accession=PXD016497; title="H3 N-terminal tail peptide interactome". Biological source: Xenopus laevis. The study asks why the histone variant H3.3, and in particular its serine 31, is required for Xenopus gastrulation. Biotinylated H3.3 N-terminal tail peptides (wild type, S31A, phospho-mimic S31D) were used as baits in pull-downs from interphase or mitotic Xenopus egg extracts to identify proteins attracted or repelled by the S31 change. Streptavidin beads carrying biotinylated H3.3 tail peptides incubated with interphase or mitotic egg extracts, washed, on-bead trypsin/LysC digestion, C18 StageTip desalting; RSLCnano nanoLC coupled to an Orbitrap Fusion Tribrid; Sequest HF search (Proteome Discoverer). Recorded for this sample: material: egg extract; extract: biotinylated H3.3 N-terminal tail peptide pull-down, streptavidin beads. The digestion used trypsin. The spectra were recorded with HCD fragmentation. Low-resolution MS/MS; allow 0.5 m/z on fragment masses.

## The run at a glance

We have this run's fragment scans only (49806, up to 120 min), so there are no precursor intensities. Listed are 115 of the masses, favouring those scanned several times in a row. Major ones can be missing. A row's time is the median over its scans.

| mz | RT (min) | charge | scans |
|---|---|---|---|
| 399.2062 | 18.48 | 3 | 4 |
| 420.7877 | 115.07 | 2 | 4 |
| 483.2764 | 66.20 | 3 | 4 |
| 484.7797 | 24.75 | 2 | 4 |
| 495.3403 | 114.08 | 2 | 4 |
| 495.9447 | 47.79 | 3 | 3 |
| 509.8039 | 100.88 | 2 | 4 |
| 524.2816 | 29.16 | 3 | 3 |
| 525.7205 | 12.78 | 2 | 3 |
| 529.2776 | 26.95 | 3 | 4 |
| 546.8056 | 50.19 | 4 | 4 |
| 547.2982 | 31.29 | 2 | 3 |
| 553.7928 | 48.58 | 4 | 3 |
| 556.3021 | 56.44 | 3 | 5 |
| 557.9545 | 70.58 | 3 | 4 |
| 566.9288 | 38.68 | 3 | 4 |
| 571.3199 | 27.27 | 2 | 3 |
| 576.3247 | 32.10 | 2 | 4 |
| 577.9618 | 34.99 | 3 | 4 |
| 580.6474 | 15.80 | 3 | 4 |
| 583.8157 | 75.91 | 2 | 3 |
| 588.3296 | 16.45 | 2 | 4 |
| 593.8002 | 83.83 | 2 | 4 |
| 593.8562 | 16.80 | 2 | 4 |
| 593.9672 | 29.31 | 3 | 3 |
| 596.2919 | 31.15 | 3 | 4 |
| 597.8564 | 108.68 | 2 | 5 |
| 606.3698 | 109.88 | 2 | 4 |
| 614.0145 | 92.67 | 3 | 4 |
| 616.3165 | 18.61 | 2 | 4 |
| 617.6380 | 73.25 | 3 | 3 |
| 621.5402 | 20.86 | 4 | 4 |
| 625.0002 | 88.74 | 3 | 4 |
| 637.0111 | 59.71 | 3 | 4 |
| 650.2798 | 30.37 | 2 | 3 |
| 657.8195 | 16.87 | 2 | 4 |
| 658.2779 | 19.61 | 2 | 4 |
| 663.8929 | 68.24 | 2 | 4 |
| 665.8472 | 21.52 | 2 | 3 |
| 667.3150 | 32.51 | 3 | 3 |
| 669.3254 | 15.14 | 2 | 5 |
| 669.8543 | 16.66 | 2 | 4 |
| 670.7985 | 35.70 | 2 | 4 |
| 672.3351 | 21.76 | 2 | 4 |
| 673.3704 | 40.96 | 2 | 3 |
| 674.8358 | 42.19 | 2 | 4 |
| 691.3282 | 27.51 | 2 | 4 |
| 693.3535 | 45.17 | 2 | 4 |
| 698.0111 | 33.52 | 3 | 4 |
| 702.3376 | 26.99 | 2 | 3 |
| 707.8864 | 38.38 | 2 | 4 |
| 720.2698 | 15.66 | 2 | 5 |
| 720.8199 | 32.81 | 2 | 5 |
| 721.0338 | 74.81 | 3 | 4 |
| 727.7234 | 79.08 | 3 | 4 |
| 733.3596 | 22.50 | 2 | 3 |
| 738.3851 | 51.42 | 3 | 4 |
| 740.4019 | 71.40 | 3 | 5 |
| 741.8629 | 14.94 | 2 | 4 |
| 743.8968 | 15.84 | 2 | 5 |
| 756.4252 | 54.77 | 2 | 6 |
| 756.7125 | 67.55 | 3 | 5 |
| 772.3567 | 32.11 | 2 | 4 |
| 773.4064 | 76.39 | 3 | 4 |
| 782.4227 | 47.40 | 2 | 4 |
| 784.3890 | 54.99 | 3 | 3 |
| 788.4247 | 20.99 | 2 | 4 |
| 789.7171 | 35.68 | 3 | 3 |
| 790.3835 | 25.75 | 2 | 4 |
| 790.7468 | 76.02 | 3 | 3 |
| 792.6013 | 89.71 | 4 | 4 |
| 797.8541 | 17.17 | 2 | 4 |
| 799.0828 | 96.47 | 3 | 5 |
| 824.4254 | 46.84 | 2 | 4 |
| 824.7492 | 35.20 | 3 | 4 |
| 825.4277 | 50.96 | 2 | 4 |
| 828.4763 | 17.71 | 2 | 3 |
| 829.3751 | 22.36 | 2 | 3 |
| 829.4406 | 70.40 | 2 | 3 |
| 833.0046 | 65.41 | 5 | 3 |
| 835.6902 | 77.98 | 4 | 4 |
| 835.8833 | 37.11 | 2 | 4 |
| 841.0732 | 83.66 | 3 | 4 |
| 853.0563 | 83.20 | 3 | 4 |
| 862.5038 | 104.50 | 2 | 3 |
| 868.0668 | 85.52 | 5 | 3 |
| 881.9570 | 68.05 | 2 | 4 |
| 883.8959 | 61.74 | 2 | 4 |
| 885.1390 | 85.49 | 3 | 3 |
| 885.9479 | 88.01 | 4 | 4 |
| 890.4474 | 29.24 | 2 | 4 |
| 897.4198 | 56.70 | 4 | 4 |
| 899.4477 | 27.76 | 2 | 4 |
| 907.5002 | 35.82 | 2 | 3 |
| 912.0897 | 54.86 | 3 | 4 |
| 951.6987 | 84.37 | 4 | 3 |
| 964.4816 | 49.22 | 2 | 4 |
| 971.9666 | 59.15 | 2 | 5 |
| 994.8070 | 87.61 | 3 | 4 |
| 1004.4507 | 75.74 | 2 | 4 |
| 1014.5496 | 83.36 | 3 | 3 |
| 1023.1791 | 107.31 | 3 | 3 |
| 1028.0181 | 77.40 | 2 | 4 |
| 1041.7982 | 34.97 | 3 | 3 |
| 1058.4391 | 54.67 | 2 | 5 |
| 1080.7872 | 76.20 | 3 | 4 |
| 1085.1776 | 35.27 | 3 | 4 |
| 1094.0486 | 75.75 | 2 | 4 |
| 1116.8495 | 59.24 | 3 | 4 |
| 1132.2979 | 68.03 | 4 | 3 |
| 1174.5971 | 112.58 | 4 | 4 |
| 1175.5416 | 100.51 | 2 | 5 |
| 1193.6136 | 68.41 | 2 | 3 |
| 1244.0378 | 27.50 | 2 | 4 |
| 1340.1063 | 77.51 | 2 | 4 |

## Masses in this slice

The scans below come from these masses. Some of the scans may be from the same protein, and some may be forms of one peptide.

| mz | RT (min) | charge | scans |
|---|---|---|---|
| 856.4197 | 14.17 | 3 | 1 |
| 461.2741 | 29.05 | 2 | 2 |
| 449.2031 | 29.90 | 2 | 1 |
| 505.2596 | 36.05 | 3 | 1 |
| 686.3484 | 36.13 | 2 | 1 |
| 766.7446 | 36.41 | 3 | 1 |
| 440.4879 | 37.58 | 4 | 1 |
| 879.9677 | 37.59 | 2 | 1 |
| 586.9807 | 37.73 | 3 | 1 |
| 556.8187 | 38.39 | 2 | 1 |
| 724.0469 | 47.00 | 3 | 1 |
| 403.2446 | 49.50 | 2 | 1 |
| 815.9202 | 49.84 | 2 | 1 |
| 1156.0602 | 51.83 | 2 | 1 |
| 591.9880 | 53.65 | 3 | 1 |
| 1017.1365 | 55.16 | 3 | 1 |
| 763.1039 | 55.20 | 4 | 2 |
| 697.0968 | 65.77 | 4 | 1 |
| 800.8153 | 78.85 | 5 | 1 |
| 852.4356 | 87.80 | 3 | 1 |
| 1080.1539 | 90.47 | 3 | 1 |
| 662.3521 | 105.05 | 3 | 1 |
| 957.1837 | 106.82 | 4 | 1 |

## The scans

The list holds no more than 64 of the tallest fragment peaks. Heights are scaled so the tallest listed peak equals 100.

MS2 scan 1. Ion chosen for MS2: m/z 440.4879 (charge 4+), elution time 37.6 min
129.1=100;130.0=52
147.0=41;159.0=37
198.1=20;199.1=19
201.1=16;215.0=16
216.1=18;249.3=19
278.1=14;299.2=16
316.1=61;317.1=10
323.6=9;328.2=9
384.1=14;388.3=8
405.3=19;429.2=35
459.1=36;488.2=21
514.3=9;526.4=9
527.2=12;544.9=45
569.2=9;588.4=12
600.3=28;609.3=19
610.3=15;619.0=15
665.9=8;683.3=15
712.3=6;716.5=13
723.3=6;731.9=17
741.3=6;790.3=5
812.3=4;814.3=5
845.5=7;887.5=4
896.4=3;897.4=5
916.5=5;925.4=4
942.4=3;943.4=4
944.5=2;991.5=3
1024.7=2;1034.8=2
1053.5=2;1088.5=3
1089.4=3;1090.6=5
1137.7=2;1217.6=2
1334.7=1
Proposed peptides:
1) WELIEGDAEKEALKK (prob. 99%)
From: Lupus La protein homolog B (ssb-b, P28049)
Fragment matches: {"129.1": "y1-H2O", "147.0": "y1", "159.0": "immonium W", "316.1": "b2", "388.3": "y3", "429.2": "b3", "459.1": "y4 or y8^2+", "514.3": "a4", "544.9": "y10^2+", "588.4": "y5", "600.3": "y11-H2O^2+", "609.3": "y11^2+", "665.9": "y12^2+", "716.5": "y6", "845.5": "y7", "896.4": "b8-H2O", "916.5": "y8", "1088.5": "y10", "1217.6": "y11"}

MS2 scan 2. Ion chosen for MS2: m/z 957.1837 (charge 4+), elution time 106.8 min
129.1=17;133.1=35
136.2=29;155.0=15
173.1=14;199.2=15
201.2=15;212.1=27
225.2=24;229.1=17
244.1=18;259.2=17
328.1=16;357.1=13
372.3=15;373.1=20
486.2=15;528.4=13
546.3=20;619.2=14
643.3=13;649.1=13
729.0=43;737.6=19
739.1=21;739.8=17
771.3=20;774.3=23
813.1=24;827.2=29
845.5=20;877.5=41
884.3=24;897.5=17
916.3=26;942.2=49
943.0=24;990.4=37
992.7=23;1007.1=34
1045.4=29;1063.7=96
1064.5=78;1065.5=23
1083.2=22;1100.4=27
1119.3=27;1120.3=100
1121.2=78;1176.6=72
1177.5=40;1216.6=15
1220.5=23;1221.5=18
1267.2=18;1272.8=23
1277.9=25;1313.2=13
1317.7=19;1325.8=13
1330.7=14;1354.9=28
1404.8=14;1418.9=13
Proposed peptides:
1) SHFGGPDYEEGPNSLINEEEFFDAVEAALDRQDK (prob. 99%)
From: Ceramide transfer protein (cert1, Q6NRZ4)
Fragment matches: {"129.1": "y1-H2O", "136.2": "immonium Y", "225.2": "b2", "372.3": "b3 or y3-H2O", "373.1": "y3-NH3", "486.2": "b5", "546.3": "y4", "643.3": "y5-H2O", "737.6": "b14^2+", "774.3": "y6", "813.1": "y14^2+", "845.5": "y7", "877.5": "y15^2+", "884.3": "y23^3+", "916.3": "y8", "942.2": "y16^2+", "990.4": "b9", "1045.4": "y9", "1063.7": "y18^2+", "1119.3": "b10", "1120.3": "y19^2+", "1176.6": "y20^2+ or b11", "1220.5": "y21^2+", "1325.8": "y23^2+", "1330.7": "y12", "1418.9": "y25^2+"}

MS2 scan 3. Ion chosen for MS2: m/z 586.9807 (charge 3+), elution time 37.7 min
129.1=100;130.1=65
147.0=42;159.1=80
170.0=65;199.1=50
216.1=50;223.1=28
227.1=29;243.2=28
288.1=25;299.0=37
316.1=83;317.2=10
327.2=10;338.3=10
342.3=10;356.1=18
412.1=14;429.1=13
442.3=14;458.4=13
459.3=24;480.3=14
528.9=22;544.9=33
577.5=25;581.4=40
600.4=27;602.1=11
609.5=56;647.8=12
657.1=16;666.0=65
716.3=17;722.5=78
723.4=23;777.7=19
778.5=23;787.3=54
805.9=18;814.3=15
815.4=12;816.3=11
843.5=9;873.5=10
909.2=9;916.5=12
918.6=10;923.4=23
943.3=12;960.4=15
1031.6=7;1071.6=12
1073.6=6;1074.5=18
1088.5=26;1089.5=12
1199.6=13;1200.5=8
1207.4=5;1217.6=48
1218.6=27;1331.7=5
The same neutral mass as scan 1, at another charge and at about the same time. Recurring here: scan 1's y1, y6, y8, y10, y10^2+, y11, y11^2+ and y12^2+.
Proposed peptides:
1) WELIEGDAEKEALKK (prob. 99%)
From: Lupus La protein homolog B (ssb-b, P28049)
Fragment matches: {"129.1": "y1-H2O", "147.0": "y1", "159.1": "immonium W", "288.1": "a2", "316.1": "b2", "429.1": "b3", "442.3": "y4-NH3", "459.3": "y4", "544.9": "y10^2+", "577.5": "b10-H2O^2+", "600.4": "y11-H2O^2+", "609.5": "y11^2+", "657.1": "y12-H2O^2+", "666.0": "y12^2+", "716.3": "y6", "722.5": "y13^2+", "787.3": "y14^2+", "916.5": "y8", "1031.6": "y9", "1088.5": "y10", "1089.5": "y10 13C", "1199.6": "y11-H2O", "1217.6": "y11", "1218.6": "y11 13C"}

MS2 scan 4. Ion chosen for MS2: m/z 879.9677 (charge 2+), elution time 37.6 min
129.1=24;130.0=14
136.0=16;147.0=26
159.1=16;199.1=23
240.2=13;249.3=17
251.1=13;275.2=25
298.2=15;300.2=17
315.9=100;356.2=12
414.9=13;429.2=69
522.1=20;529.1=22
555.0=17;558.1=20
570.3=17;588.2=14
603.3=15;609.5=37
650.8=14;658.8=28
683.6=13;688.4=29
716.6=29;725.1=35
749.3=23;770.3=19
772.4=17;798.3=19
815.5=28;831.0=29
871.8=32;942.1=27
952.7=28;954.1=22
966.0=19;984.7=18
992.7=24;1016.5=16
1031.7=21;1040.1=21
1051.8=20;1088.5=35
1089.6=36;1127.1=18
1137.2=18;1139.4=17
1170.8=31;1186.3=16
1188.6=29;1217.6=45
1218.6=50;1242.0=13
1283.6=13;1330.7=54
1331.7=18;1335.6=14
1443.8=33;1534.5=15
The same neutral mass as scan 3, in a different charge state and at about the same time. Shared peaks include scan 3's b2, b3, y1, y6, y9, y10, y11 and y11^2+.
Proposed peptides:
1) WELIEGDAEKEALKK (prob. 99%)
From: Lupus La protein homolog B (ssb-b, P28049)
Fragment matches: {"129.1": "y1-H2O", "147.0": "y1", "275.2": "y2", "315.9": "b2", "429.2": "b3", "570.3": "y5-H2O", "588.2": "y5", "609.5": "y11^2+", "650.8": "b11^2+", "716.6": "y6", "871.8": "p-NH3^2+", "1031.7": "y9", "1088.5": "y10", "1217.6": "y11", "1283.6": "b11-NH3", "1330.7": "y12", "1331.7": "y12 13C", "1443.8": "y13"}

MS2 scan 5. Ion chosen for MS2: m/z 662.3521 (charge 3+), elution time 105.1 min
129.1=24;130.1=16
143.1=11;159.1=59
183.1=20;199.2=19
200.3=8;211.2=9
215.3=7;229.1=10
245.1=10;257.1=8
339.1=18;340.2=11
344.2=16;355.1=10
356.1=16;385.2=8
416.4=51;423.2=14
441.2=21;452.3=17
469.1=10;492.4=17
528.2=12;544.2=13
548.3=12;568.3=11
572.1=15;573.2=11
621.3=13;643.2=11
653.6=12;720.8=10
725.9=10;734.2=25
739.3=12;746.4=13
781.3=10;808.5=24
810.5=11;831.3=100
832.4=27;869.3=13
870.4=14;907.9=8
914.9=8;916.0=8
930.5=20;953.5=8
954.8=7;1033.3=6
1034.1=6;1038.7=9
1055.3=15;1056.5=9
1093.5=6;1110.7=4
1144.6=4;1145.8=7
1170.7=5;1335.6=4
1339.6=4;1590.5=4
Proposed peptides:
1) QQVLLDDGWVPLETMIK (prob. 99%)
From: Lupus La protein homolog B (ssb-b, P28049) (or a close relative)
Fragment matches: {"129.1": "b2^2+ or y1-H2O", "159.1": "immonium W", "229.1": "a2", "257.1": "b2", "339.1": "b3-NH3", "356.1": "b3", "416.4": "y7^2+", "441.2": "a4", "452.3": "b4-NH3", "469.1": "b4", "528.2": "b9^2+", "621.3": "y5", "734.2": "y6", "831.3": "y7", "832.4": "y7 13C", "869.3": "b8", "930.5": "y8", "1055.3": "b9", "1056.5": "b9 13C"}

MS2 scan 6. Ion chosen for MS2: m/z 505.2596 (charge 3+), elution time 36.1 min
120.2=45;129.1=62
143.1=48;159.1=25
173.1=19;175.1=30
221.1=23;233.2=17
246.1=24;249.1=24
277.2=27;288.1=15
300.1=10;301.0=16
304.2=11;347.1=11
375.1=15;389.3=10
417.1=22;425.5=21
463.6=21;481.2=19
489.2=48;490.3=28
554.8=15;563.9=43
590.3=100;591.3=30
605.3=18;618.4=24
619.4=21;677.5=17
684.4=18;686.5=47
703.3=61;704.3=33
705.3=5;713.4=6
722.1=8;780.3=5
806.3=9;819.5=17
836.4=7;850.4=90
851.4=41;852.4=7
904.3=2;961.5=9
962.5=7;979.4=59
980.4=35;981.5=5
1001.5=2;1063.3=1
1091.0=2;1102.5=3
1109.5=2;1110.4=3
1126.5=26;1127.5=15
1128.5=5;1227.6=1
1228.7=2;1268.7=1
Proposed peptides:
1) AASGTFEFITGKER (prob. 99%)
From: MGC83495 protein (vwa5a.2.L, Q6IND5)
Fragment matches: {"120.2": "immonium F", "143.1": "b2", "175.1": "y1", "304.2": "y2", "425.5": "y7^2+", "481.2": "y8-H2O^2+", "489.2": "y4", "554.8": "y9-H2O^2+", "563.9": "y9^2+", "590.3": "y5", "591.3": "y5 13C", "605.3": "y10-H2O^2+", "677.5": "y12-H2O^2+", "686.5": "y12^2+", "703.3": "y6", "704.3": "y6 13C", "722.1": "y13^2+", "850.4": "y7", "851.4": "y7 13C", "979.4": "y8", "980.4": "y8 13C", "1109.5": "y9-NH3", "1126.5": "y9", "1127.5": "y9 13C", "1227.6": "y10"}

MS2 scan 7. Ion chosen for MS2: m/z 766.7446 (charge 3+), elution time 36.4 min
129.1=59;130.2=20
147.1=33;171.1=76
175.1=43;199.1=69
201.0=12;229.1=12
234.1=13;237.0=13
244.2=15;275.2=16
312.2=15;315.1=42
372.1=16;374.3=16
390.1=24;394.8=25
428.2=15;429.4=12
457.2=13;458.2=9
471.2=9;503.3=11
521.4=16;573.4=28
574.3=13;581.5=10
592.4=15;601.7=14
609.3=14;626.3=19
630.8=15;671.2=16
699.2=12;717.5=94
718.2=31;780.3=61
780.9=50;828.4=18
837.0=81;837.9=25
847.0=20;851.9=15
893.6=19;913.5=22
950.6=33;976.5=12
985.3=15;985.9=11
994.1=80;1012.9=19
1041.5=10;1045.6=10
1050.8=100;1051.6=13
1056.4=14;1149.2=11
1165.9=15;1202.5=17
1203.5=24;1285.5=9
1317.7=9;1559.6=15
Proposed peptides:
1) VVISNLIGGENPEEKSEEVKK (prob. 99%)
From: MGC83495 protein (vwa5a.2.L, Q6IND5)
Fragment matches: {"129.1": "y1-H2O", "147.1": "y1", "171.1": "a2", "199.1": "b2", "275.2": "y2", "312.2": "b3", "374.3": "y3", "503.3": "y4", "601.7": "y10^2+", "609.3": "b6-NH3", "626.3": "b6", "717.5": "b14-H2O^2+", "718.2": "b20^3+", "780.3": "y14^2+", "837.0": "y15^2+", "893.6": "y16^2+", "950.6": "y17^2+", "976.5": "y8", "994.1": "y18^2+", "1012.9": "b19^2+", "1050.8": "y19^2+", "1202.5": "y10", "1559.6": "y14"}

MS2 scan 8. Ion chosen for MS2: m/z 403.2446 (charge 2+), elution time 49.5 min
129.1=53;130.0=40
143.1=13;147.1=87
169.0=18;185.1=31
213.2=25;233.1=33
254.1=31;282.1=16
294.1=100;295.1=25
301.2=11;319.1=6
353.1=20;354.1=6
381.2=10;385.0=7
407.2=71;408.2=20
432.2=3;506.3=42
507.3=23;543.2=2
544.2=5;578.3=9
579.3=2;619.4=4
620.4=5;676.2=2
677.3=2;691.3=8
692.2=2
Proposed peptides:
1) EGIVLFK (prob. 99%)
From: Lupus La protein homolog B (ssb-b, P28049) (or a close relative)
Fragment matches: {"129.1": "y1-H2O", "147.1": "y1", "169.0": "b2-H2O", "254.1": "y4^2+", "282.1": "b3-H2O", "294.1": "y2", "381.2": "b4-H2O", "407.2": "y3", "408.2": "y3 13C", "506.3": "y4", "619.4": "y5"}

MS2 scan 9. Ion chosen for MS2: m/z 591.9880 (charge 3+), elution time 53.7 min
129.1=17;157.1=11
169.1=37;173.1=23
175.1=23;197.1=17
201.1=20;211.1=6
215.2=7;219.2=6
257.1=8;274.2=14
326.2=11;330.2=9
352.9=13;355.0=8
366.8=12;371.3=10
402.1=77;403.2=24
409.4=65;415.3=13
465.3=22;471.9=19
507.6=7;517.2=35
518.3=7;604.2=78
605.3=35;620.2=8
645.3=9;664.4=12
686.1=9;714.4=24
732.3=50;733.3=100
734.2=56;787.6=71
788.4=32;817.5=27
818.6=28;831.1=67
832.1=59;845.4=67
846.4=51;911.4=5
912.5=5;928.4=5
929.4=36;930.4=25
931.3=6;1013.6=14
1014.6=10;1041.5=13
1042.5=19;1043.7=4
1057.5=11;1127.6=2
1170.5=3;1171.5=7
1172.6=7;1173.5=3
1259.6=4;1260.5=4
Proposed peptides:
1) LSFVRELPVESDGAVR (prob. 99%)
From: MGC83495 protein (vwa5a.2.L, Q6IND5)
Fragment matches: {"157.1": "y1-H2O", "173.1": "a2 or y3^2+", "175.1": "y1", "201.1": "b2", "257.1": "y2-NH3", "274.2": "y2", "366.8": "b6^2+", "402.1": "y4", "403.2": "y4 13C", "465.3": "y9^2+", "471.9": "b8^2+", "517.2": "y5", "518.3": "y5 13C", "604.2": "y6", "605.3": "y6 13C", "620.2": "b11-H2O^2+", "664.4": "y12^2+", "714.4": "b6-H2O or y13^2+", "732.3": "b6", "733.3": "y7", "734.2": "y7 13C", "787.6": "y14^2+", "817.5": "a7", "831.1": "y15^2+", "845.4": "b7", "911.4": "y9-H2O", "929.4": "y9", "930.4": "y9 13C", "1041.5": "b9", "1042.5": "y10", "1043.7": "y10 13C", "1170.5": "b10", "1171.5": "y11"}

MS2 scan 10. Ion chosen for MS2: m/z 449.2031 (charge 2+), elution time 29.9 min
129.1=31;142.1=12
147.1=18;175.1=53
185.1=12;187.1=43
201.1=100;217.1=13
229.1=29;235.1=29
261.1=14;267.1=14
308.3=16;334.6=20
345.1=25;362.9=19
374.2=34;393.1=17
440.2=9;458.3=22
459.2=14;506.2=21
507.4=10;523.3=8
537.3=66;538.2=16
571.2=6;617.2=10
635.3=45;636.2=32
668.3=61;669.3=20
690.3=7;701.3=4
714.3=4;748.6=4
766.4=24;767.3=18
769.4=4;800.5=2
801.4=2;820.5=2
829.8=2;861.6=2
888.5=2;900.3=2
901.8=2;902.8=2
Proposed peptides:
1) MMEIMSR (prob. 99%)
From: Small ribosomal subunit protein eS1B (rps3a-b, A8E604)
Fragment matches: {"175.1": "y1", "235.1": "a2", "374.2": "b3-H2O", "393.1": "y3", "440.2": "p-H2O^2+", "506.2": "y4", "617.2": "y5-H2O", "635.3": "y5", "766.4": "y6"}

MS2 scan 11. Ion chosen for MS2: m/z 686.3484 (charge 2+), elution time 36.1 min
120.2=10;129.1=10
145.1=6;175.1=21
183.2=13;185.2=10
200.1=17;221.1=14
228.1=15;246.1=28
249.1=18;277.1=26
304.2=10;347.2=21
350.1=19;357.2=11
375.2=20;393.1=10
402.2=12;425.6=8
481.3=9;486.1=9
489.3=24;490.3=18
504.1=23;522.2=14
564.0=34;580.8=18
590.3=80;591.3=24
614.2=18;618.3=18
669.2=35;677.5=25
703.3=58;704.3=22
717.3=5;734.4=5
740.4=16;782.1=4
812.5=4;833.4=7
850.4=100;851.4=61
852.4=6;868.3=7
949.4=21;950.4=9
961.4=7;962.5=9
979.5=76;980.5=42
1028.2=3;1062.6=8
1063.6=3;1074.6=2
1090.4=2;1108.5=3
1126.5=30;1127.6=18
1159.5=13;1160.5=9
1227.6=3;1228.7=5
Relative to scan 6, the neutral mass is about 142.07 Da lighter. Recurring here: scan 6's y5, y6, y7, y7^2+, y8, y9, y9^2+ and y10.
Proposed peptides:
1) SGTFEFITGKER (prob. 99%)
From: MGC83495 protein (vwa5a.2.L, Q6IND5)
Fragment matches: {"145.1": "b2", "175.1": "y1", "228.1": "b3-H2O", "246.1": "b3", "304.2": "y2", "375.2": "b4-H2O", "393.1": "b4", "425.6": "y7^2+", "481.3": "y8-H2O^2+", "489.3": "y4", "504.1": "b5-H2O", "522.2": "b5", "564.0": "y9^2+", "590.3": "y5", "591.3": "y5 13C", "614.2": "y10^2+", "669.2": "b6", "677.5": "p-H2O^2+", "703.3": "y6", "704.3": "y6 13C", "833.4": "y7-NH3", "850.4": "y7", "851.4": "y7 13C", "961.4": "y8-H2O", "962.5": "y8-NH3", "979.5": "y8", "980.5": "y8 13C", "1108.5": "y9-H2O", "1126.5": "y9", "1127.6": "y9 13C", "1227.6": "y10"}

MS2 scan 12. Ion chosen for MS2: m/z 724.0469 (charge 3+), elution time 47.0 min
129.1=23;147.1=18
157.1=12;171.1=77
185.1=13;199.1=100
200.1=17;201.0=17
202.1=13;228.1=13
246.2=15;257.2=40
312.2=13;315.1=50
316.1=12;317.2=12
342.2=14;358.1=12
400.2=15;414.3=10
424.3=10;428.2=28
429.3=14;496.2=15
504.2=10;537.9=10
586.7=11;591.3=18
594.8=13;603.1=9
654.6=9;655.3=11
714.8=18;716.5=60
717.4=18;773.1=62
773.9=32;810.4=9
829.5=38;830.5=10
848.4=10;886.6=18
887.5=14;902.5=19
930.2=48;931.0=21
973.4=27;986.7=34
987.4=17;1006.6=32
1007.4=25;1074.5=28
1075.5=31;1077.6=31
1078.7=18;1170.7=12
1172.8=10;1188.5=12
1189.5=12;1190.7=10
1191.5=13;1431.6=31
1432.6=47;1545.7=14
Compared with scan 7, this peptide measures about 128.09 Da lighter. Recurring here: scan 7's b2, b3 and y1. Moved by the same mass, divided by the ion's charge: that scan's y3 to 246.2 (y2 here), y8 to 848.4 (y7 here), y10 to 1074.5 (y9 here), y10^2+ to 537.9 (y9^2+ here), y14 to 1431.6 (y13 here).
Proposed peptides:
1) VVISNLIGGENPEEKSEEVK (prob. 99%)
From: MGC83495 protein (vwa5a.2.L, Q6IND5)
Fragment matches: {"129.1": "y1-H2O", "147.1": "y1", "171.1": "a2", "199.1": "b2", "228.1": "y2-H2O", "246.2": "y2", "257.2": "b5^2+", "312.2": "b3", "358.1": "y3-NH3", "496.2": "b5-NH3", "504.2": "y4", "537.9": "y9^2+", "591.3": "y5", "594.8": "y10^2+", "716.5": "y13^2+", "773.1": "y14^2+", "829.5": "y15^2+", "848.4": "y7", "886.6": "y16^2+", "930.2": "y17^2+", "986.7": "y18^2+", "1074.5": "y9", "1188.5": "y10", "1431.6": "y13"}

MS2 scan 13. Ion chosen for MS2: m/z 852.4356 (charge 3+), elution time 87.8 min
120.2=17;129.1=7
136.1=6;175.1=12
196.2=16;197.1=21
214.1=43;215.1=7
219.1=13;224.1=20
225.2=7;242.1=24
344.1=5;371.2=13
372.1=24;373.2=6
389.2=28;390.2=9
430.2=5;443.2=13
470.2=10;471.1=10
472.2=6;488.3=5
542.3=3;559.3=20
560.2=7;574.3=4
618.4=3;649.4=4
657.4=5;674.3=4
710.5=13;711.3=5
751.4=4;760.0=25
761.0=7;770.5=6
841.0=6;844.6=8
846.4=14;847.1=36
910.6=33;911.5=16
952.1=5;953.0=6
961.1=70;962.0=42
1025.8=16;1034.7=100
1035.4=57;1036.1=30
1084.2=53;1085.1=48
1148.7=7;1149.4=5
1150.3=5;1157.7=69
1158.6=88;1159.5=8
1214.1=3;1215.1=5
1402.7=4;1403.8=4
Proposed peptides:
1) QLFVFTDGEVGNTNFVIDEVRR (prob. 99%)
From: MGC83495 protein (vwa5a.2.L, Q6IND5)
Fragment matches: {"120.2": "immonium F", "175.1": "y1", "214.1": "a2", "224.1": "b2-H2O", "242.1": "b2", "371.2": "b3-H2O", "372.1": "b3-NH3", "373.2": "b3-NH3 13C", "389.2": "b3", "390.2": "b3 13C", "430.2": "y3", "470.2": "b4-H2O", "471.1": "b4-NH3", "488.3": "b4", "542.3": "y4-NH3", "559.3": "y4", "560.2": "y4 13C", "574.3": "y9^2+", "618.4": "b5-NH3", "657.4": "y5-NH3", "674.3": "y5", "710.5": "y12^2+", "760.0": "y13^2+", "770.5": "y6-NH3", "846.4": "p-H2O^3+", "910.6": "y16^2+", "952.1": "y17-H2O^2+", "961.1": "y17^2+", "1025.8": "y18-H2O^2+ or y18-NH3^2+", "1034.7": "y18^2+", "1084.2": "y19^2+", "1148.7": "y20-H2O^2+", "1157.7": "y20^2+", "1214.1": "y21^2+", "1402.7": "y12-NH3"}

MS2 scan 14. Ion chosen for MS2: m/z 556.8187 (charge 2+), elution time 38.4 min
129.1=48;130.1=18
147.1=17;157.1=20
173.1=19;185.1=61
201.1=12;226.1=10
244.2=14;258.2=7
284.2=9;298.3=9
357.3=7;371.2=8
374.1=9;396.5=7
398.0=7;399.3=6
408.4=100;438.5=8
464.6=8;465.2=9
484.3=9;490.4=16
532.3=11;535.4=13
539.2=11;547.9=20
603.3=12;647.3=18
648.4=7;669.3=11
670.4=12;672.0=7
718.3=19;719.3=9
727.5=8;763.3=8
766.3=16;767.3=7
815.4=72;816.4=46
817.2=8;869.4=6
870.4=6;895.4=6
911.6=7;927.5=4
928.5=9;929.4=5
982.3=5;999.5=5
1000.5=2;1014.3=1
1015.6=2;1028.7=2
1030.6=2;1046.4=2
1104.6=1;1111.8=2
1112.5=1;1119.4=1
Proposed peptides:
1) LALPADSANIK (prob. 99%)
From: Cullin-5 (cul5.S, A0A8J0UMA4)
Fragment matches: {"129.1": "y1-H2O", "147.1": "y1", "157.1": "a2", "185.1": "b2", "298.3": "b3", "357.3": "y3-NH3", "374.1": "y3", "408.4": "y8^2+", "465.2": "y9^2+", "532.3": "y5", "547.9": "p-H2O^2+", "647.3": "y6", "648.4": "y6 13C", "718.3": "y7", "719.3": "y7 13C", "815.4": "y8", "816.4": "y8 13C", "911.6": "y9-NH3", "928.5": "y9", "929.4": "y9 13C", "999.5": "y10", "1000.5": "y10 13C"}

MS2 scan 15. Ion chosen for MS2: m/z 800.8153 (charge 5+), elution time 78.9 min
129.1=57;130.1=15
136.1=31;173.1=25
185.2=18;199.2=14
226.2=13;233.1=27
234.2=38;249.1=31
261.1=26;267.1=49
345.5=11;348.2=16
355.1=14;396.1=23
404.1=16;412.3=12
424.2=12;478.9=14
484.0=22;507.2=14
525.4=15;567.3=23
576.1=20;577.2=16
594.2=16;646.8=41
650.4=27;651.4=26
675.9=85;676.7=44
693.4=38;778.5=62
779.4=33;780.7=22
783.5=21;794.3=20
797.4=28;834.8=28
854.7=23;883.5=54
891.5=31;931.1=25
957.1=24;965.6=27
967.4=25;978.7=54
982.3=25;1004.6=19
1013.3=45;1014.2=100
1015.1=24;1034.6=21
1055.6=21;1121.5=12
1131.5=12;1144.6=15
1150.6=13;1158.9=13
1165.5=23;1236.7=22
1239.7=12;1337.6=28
Proposed peptides:
1) EHEESVTATVPRLPADKIPYSLDLTAHFQSVYGISK at M+1 (prob. 90%)
From: MGC83495 protein (vwa5a.2.L, Q6IND5)
Fragment matches: {"129.1": "y1-H2O", "136.1": "immonium Y", "234.2": "y2", "249.1": "b2-H2O", "267.1": "b2", "396.1": "b3", "404.1": "y4", "507.2": "b4-H2O", "567.3": "y5", "594.2": "b5-H2O", "693.4": "b6-H2O", "783.5": "y14^2+", "794.3": "b7-H2O", "797.4": "p-H2O^5+", "883.5": "b8 or y16^2+", "931.1": "b17^2+", "978.7": "b18-H2O^2+", "1013.3": "y18^2+", "1055.6": "a10", "1165.5": "y10", "1236.7": "y11", "1337.6": "y12"}

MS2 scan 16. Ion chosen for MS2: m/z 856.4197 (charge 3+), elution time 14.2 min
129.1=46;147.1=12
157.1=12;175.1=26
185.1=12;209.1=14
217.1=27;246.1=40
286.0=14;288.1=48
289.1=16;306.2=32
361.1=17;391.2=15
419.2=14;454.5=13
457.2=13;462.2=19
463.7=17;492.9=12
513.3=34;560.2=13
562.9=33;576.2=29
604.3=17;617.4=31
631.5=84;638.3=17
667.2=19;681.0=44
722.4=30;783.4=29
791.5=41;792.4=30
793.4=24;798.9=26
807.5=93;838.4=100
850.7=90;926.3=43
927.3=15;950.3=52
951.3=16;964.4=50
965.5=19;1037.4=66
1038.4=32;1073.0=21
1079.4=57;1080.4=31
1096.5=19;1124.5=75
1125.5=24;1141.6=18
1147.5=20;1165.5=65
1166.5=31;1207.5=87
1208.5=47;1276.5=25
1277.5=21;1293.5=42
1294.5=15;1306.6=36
Proposed peptides:
1) ERHPGSFDVVHVKDANGNNFATR (prob. 99%)
From: Small ribosomal subunit protein eS4 (rps4, P49401)
Fragment matches: {"157.1": "y1-H2O", "175.1": "y1", "286.0": "b2", "463.7": "b8^2+", "513.3": "b9^2+", "560.2": "b5-NH3", "562.9": "b10^2+", "604.3": "y11^2+", "631.5": "b11^2+", "681.0": "b12^2+", "722.4": "y6 or y13^2+", "850.7": "p-H2O^3+", "926.3": "b8", "927.3": "b8 13C", "964.4": "y9", "965.5": "y9 13C", "1037.4": "b19^2+", "1073.0": "y20^2+", "1079.4": "y10", "1080.4": "y10 13C", "1096.5": "a10", "1124.5": "b10", "1125.5": "b10 13C", "1141.6": "y21^2+", "1207.5": "y11", "1208.5": "y11 13C", "1306.6": "y12"}

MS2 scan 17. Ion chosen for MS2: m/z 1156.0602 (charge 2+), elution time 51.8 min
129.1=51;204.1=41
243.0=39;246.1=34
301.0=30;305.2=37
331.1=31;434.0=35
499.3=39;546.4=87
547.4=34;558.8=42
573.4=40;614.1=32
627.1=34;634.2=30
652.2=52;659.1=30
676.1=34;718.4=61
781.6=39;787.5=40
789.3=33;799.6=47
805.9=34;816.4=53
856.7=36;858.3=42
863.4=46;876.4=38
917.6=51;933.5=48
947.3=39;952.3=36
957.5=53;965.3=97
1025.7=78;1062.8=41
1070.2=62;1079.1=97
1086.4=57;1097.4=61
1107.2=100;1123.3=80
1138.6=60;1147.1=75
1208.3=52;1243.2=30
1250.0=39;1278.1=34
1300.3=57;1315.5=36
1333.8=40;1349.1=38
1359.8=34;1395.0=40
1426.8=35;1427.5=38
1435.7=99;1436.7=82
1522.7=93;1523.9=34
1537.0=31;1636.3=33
Proposed peptides:
1) IESNCELSPIQYTDGDKLSAK (prob. 99%)
From: MGC83495 protein (vwa5a.2.L, Q6IND5)
Fragment matches: {"243.0": "b2", "305.2": "y3", "546.4": "y5", "547.4": "y5 13C", "676.1": "b6", "718.4": "y7", "789.3": "b7", "858.3": "b8-H2O", "876.4": "b8", "1086.4": "b10", "1097.4": "y10", "1147.1": "p-H2O^2+", "1435.7": "y13", "1436.7": "y13 13C", "1522.7": "y14", "1523.9": "y14 13C"}

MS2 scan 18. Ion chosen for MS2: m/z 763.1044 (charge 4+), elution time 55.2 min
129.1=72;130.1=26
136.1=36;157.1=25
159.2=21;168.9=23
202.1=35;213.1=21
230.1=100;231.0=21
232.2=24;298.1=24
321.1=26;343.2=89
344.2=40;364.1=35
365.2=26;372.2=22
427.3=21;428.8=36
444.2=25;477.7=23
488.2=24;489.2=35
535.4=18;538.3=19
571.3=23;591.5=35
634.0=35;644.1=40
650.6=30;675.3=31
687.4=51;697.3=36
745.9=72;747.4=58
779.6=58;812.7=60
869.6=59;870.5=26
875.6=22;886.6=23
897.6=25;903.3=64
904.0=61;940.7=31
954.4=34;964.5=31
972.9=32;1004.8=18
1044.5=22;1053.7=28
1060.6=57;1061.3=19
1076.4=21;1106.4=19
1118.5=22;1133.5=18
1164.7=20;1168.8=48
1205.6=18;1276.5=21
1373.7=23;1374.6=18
Proposed peptides:
1) NDITGNVTDPDHFSYPAETTQAWKEGR (prob. 99%)
From: NAD(P)H dehydrogenase [quinone] 1 (nqo1.L, A0A8J0UYD8)
Fragment matches: {"136.1": "immonium Y", "157.1": "y1-H2O", "159.2": "immonium W", "202.1": "a2", "213.1": "b2-NH3", "230.1": "b2", "232.2": "y2", "343.2": "b3", "444.2": "b4", "488.2": "y8^2+", "489.2": "y4", "675.3": "y5", "687.4": "y12^2+", "745.9": "y19^3+", "779.6": "y20^3+", "812.7": "y14^2+ or y21^3+", "869.6": "y23^3+", "903.3": "y24^3+", "954.4": "y16^2+", "1060.6": "y18^2+", "1076.4": "y9", "1168.8": "y20^2+", "1205.6": "y10", "1276.5": "y11", "1373.7": "y12", "1374.6": "y12 13C"}

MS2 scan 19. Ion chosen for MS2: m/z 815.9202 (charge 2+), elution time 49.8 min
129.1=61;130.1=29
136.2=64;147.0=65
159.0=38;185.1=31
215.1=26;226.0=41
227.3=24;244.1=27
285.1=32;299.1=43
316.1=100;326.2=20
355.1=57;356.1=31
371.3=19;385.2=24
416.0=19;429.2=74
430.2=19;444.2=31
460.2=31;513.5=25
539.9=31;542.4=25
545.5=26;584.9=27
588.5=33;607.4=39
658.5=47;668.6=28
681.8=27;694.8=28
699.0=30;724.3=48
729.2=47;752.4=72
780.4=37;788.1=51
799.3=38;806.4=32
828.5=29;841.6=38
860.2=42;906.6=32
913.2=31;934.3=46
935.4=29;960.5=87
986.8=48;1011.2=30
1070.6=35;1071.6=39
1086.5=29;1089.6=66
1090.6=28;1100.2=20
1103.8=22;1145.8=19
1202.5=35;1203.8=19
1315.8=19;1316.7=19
Against scan 3, the neutral mass is about 128.09 Da lighter. The peaks in common include that scan's b2, b3 and y1. Moved by the same mass, divided by the ion's charge: that scan's y6 to 588.5 (y5 here), y10 to 960.5 (y9 here), y11 to 1089.6 (y10 here), y11^2+ to 545.5 (y10^2+ here), y13^2+ to 658.5 (y12^2+ here).
Proposed peptides:
1) WELIEGDAEKEALK (prob. 99%)
From: Lupus La protein homolog B (ssb-b, P28049)
Fragment matches: {"129.1": "y1-H2O", "147.0": "y1", "316.1": "b2", "429.2": "b3", "430.2": "b3 13C", "460.2": "y4", "542.4": "b4", "545.5": "y10^2+", "588.5": "y5", "658.5": "y12^2+", "960.5": "y9", "1089.6": "y10", "1090.6": "y10 13C", "1202.5": "y11", "1315.8": "y12", "1316.7": "y12 13C"}

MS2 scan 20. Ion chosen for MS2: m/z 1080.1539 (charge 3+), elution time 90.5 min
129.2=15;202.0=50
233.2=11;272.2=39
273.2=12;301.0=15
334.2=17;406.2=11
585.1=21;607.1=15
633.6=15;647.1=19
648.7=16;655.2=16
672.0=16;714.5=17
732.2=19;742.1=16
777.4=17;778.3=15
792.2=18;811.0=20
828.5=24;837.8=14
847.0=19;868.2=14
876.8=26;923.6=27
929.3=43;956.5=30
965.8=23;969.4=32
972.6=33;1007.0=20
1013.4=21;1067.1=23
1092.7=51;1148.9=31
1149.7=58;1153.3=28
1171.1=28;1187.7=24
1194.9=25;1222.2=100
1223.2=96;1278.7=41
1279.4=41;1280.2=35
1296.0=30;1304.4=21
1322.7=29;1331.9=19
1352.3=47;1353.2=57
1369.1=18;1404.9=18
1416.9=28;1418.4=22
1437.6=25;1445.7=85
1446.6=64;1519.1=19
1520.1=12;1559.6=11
Proposed peptides:
1) SNFGEFIFLMDRSGSMTEQMTNEQNAPR at M+1 (prob. 85%)
2) SNFGEFIFLMDRSGSMTEQ(deam)MTNEQNAPR (prob. 10%)
Deamidation and a 13C precursor both add about 1 Da.
From: MGC83495 protein (vwa5a.2.L, Q6IND5)
Fragment matches for the first candidate: {"202.0": "b2", "272.2": "y2", "406.2": "b4", "585.1": "y5", "714.5": "y6", "777.4": "b7-H2O", "792.2": "b14-H2O^2+", "828.5": "y7", "929.3": "y8", "969.4": "y17^2+", "1148.9": "y20^2+", "1222.2": "y21^2+", "1278.7": "y22^2+", "1352.3": "y23^2+", "1416.9": "y24^2+", "1418.4": "y12", "1519.1": "y26^2+"}

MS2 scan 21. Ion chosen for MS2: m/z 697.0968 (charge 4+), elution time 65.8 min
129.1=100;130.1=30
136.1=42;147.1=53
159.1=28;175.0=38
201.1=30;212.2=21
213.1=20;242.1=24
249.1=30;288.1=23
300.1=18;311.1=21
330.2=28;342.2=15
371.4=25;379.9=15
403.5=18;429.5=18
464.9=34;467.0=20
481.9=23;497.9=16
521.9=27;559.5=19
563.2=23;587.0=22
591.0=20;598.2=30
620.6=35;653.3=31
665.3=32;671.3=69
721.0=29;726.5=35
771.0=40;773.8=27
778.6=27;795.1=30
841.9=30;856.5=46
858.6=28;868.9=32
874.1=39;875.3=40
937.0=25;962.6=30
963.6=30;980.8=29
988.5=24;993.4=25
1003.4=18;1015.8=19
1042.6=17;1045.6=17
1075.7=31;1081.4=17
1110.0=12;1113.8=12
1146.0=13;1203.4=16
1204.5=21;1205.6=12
Proposed peptides:
1) KLFLGGEEEAEEFTELSSEDQLKR at M+1 (prob. 99%)
From: Reticulocalbin-3 (XELAEV_18037567mg, A0A974CCC7)
Fragment matches: {"175.0": "y1", "242.1": "b2", "330.2": "y5^2+", "481.9": "y8^2+", "598.2": "b6-H2O", "653.3": "y11^2+", "726.5": "y12^2+", "875.3": "y7", "962.6": "y8", "1003.4": "b9", "1075.7": "y9", "1113.8": "y19^2+", "1203.4": "b11", "1204.5": "y10", "1205.6": "y10 13C"}

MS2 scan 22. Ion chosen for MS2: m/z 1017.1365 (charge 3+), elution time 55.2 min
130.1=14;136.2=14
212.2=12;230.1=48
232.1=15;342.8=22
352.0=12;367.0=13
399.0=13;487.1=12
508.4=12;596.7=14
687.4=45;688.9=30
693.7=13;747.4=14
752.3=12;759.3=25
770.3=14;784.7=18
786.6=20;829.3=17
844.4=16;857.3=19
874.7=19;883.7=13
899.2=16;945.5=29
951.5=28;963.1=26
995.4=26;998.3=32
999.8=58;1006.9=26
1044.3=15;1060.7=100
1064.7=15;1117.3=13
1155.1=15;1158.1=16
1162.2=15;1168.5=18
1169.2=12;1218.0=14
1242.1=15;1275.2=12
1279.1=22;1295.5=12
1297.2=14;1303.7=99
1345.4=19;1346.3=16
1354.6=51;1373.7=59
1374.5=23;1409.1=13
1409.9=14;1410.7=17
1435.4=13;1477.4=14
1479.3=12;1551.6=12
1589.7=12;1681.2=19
Same neutral mass as scan 18, at another charge and at about the same time. The peaks in common include that scan's b2, y2, y12, y12^2+, y18^2+ and y20^2+.
Proposed peptides:
1) NDITGNVTDPDHFSYPAETTQAWKEGR (prob. 90%)
From: NAD(P)H dehydrogenase [quinone] 1 (nqo1.L, A0A8J0UYD8)
Fragment matches: {"136.2": "immonium Y", "212.2": "b2-H2O", "230.1": "b2", "232.1": "y2", "687.4": "y12^2+", "857.3": "y7-NH3", "874.7": "y7", "945.5": "y16-H2O^2+", "1060.7": "y18^2+", "1168.5": "y20^2+", "1218.0": "y21^2+", "1275.2": "y22^2+", "1303.7": "y23^2+", "1345.4": "b24^2+ or y24-H2O^2+", "1354.6": "y24^2+", "1373.7": "y12", "1374.5": "y12 13C", "1409.9": "b25^2+", "1410.7": "y25^2+"}

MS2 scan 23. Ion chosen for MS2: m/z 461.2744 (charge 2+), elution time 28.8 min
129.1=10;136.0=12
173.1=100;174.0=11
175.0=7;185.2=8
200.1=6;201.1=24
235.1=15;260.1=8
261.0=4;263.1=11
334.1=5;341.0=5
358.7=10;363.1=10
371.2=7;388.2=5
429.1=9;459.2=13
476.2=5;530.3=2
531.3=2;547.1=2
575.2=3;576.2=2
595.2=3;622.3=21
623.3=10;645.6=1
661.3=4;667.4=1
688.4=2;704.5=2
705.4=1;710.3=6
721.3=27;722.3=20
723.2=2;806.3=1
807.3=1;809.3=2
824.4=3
Proposed peptides:
1) SIVYAQLK (prob. 90%)
From: MGC83495 protein (vwa5a.2.L, Q6IND5)
Fragment matches: {"129.1": "y1-H2O", "136.0": "immonium Y", "173.1": "a2", "201.1": "b2", "260.1": "y2", "371.2": "y3-NH3", "388.2": "y3", "459.2": "y4", "622.3": "y5", "623.3": "y5 13C", "721.3": "y6"}

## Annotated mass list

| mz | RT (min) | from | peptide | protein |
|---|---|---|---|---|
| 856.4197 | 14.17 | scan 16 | ERHPGSFDVVHVKDANGNNFATR | rps4 |
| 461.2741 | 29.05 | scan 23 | SIVYAQLK | vwa5a.2.L |
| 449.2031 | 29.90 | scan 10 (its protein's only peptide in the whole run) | MMEIMSR | rps3a-b (rests on one peptide) |
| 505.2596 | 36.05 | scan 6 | AASGTFEFITGKER | vwa5a.2.L |
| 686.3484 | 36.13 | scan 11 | SGTFEFITGKER | vwa5a.2.L |
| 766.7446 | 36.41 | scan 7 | VVISNLIGGENPEEKSEEVKK | vwa5a.2.L |
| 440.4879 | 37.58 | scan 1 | WELIEGDAEKEALKK | ssb-b |
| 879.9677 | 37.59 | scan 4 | WELIEGDAEKEALKK | ssb-b |
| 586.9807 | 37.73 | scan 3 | WELIEGDAEKEALKK | ssb-b |
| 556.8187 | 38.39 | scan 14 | LALPADSANIK | cul5.S |
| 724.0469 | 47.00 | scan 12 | VVISNLIGGENPEEKSEEVK | vwa5a.2.L |
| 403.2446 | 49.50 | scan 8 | EGIVLFK | ssb-b (or a close relative) |
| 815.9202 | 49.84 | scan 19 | WELIEGDAEKEALK | ssb-b |
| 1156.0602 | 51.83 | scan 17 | IESNCELSPIQYTDGDKLSAK | vwa5a.2.L |
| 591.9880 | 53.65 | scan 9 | LSFVRELPVESDGAVR | vwa5a.2.L |
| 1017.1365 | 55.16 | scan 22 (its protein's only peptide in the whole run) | NDITGNVTDPDHFSYPAETTQAWKEGR | nqo1.L (rests on one peptide) |
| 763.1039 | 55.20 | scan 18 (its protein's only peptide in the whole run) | NDITGNVTDPDHFSYPAETTQAWKEGR | nqo1.L (rests on one peptide) |
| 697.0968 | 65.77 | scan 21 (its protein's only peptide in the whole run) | KLFLGGEEEAEEFTELSSEDQLKR at M+1 | Reticulocalbin-3 (A0A974CCC7) (rests on one peptide) |
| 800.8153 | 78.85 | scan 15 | EHEESVTATVPRLPADKIPYSLDLTAHFQSVYGISK at M+1 | vwa5a.2.L |
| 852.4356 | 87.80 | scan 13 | QLFVFTDGEVGNTNFVIDEVRR | vwa5a.2.L |
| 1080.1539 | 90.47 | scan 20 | SNFGEFIFLMDRSGSMTEQMTNEQNAPR at M+1 | vwa5a.2.L |
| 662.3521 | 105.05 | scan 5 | QQVLLDDGWVPLETMIK | ssb-b (or a close relative) |
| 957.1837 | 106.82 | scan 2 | SHFGGPDYEEGPNSLINEEEFFDAVEAALDRQDK | cert1 |

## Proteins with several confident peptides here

- Scans 1, 3, 4, 5, 8 and 19: 4 peptides of Lupus La protein homolog B (ssb-b, P28049). These scans cover residues 37-53, 269-275 and 302-316 of its 427 residues. 2 of the peptides could also come from a close relative.
- Scans 6, 7, 9, 11, 12, 13, 15, 17, 20 and 23: 10 peptides of MGC83495 protein (vwa5a.2.L, Q6IND5). These scans cover residues 128-143, 158-214, 276-303, 387-408, 435-448, 496-503 and 550-570 of its 861 residues.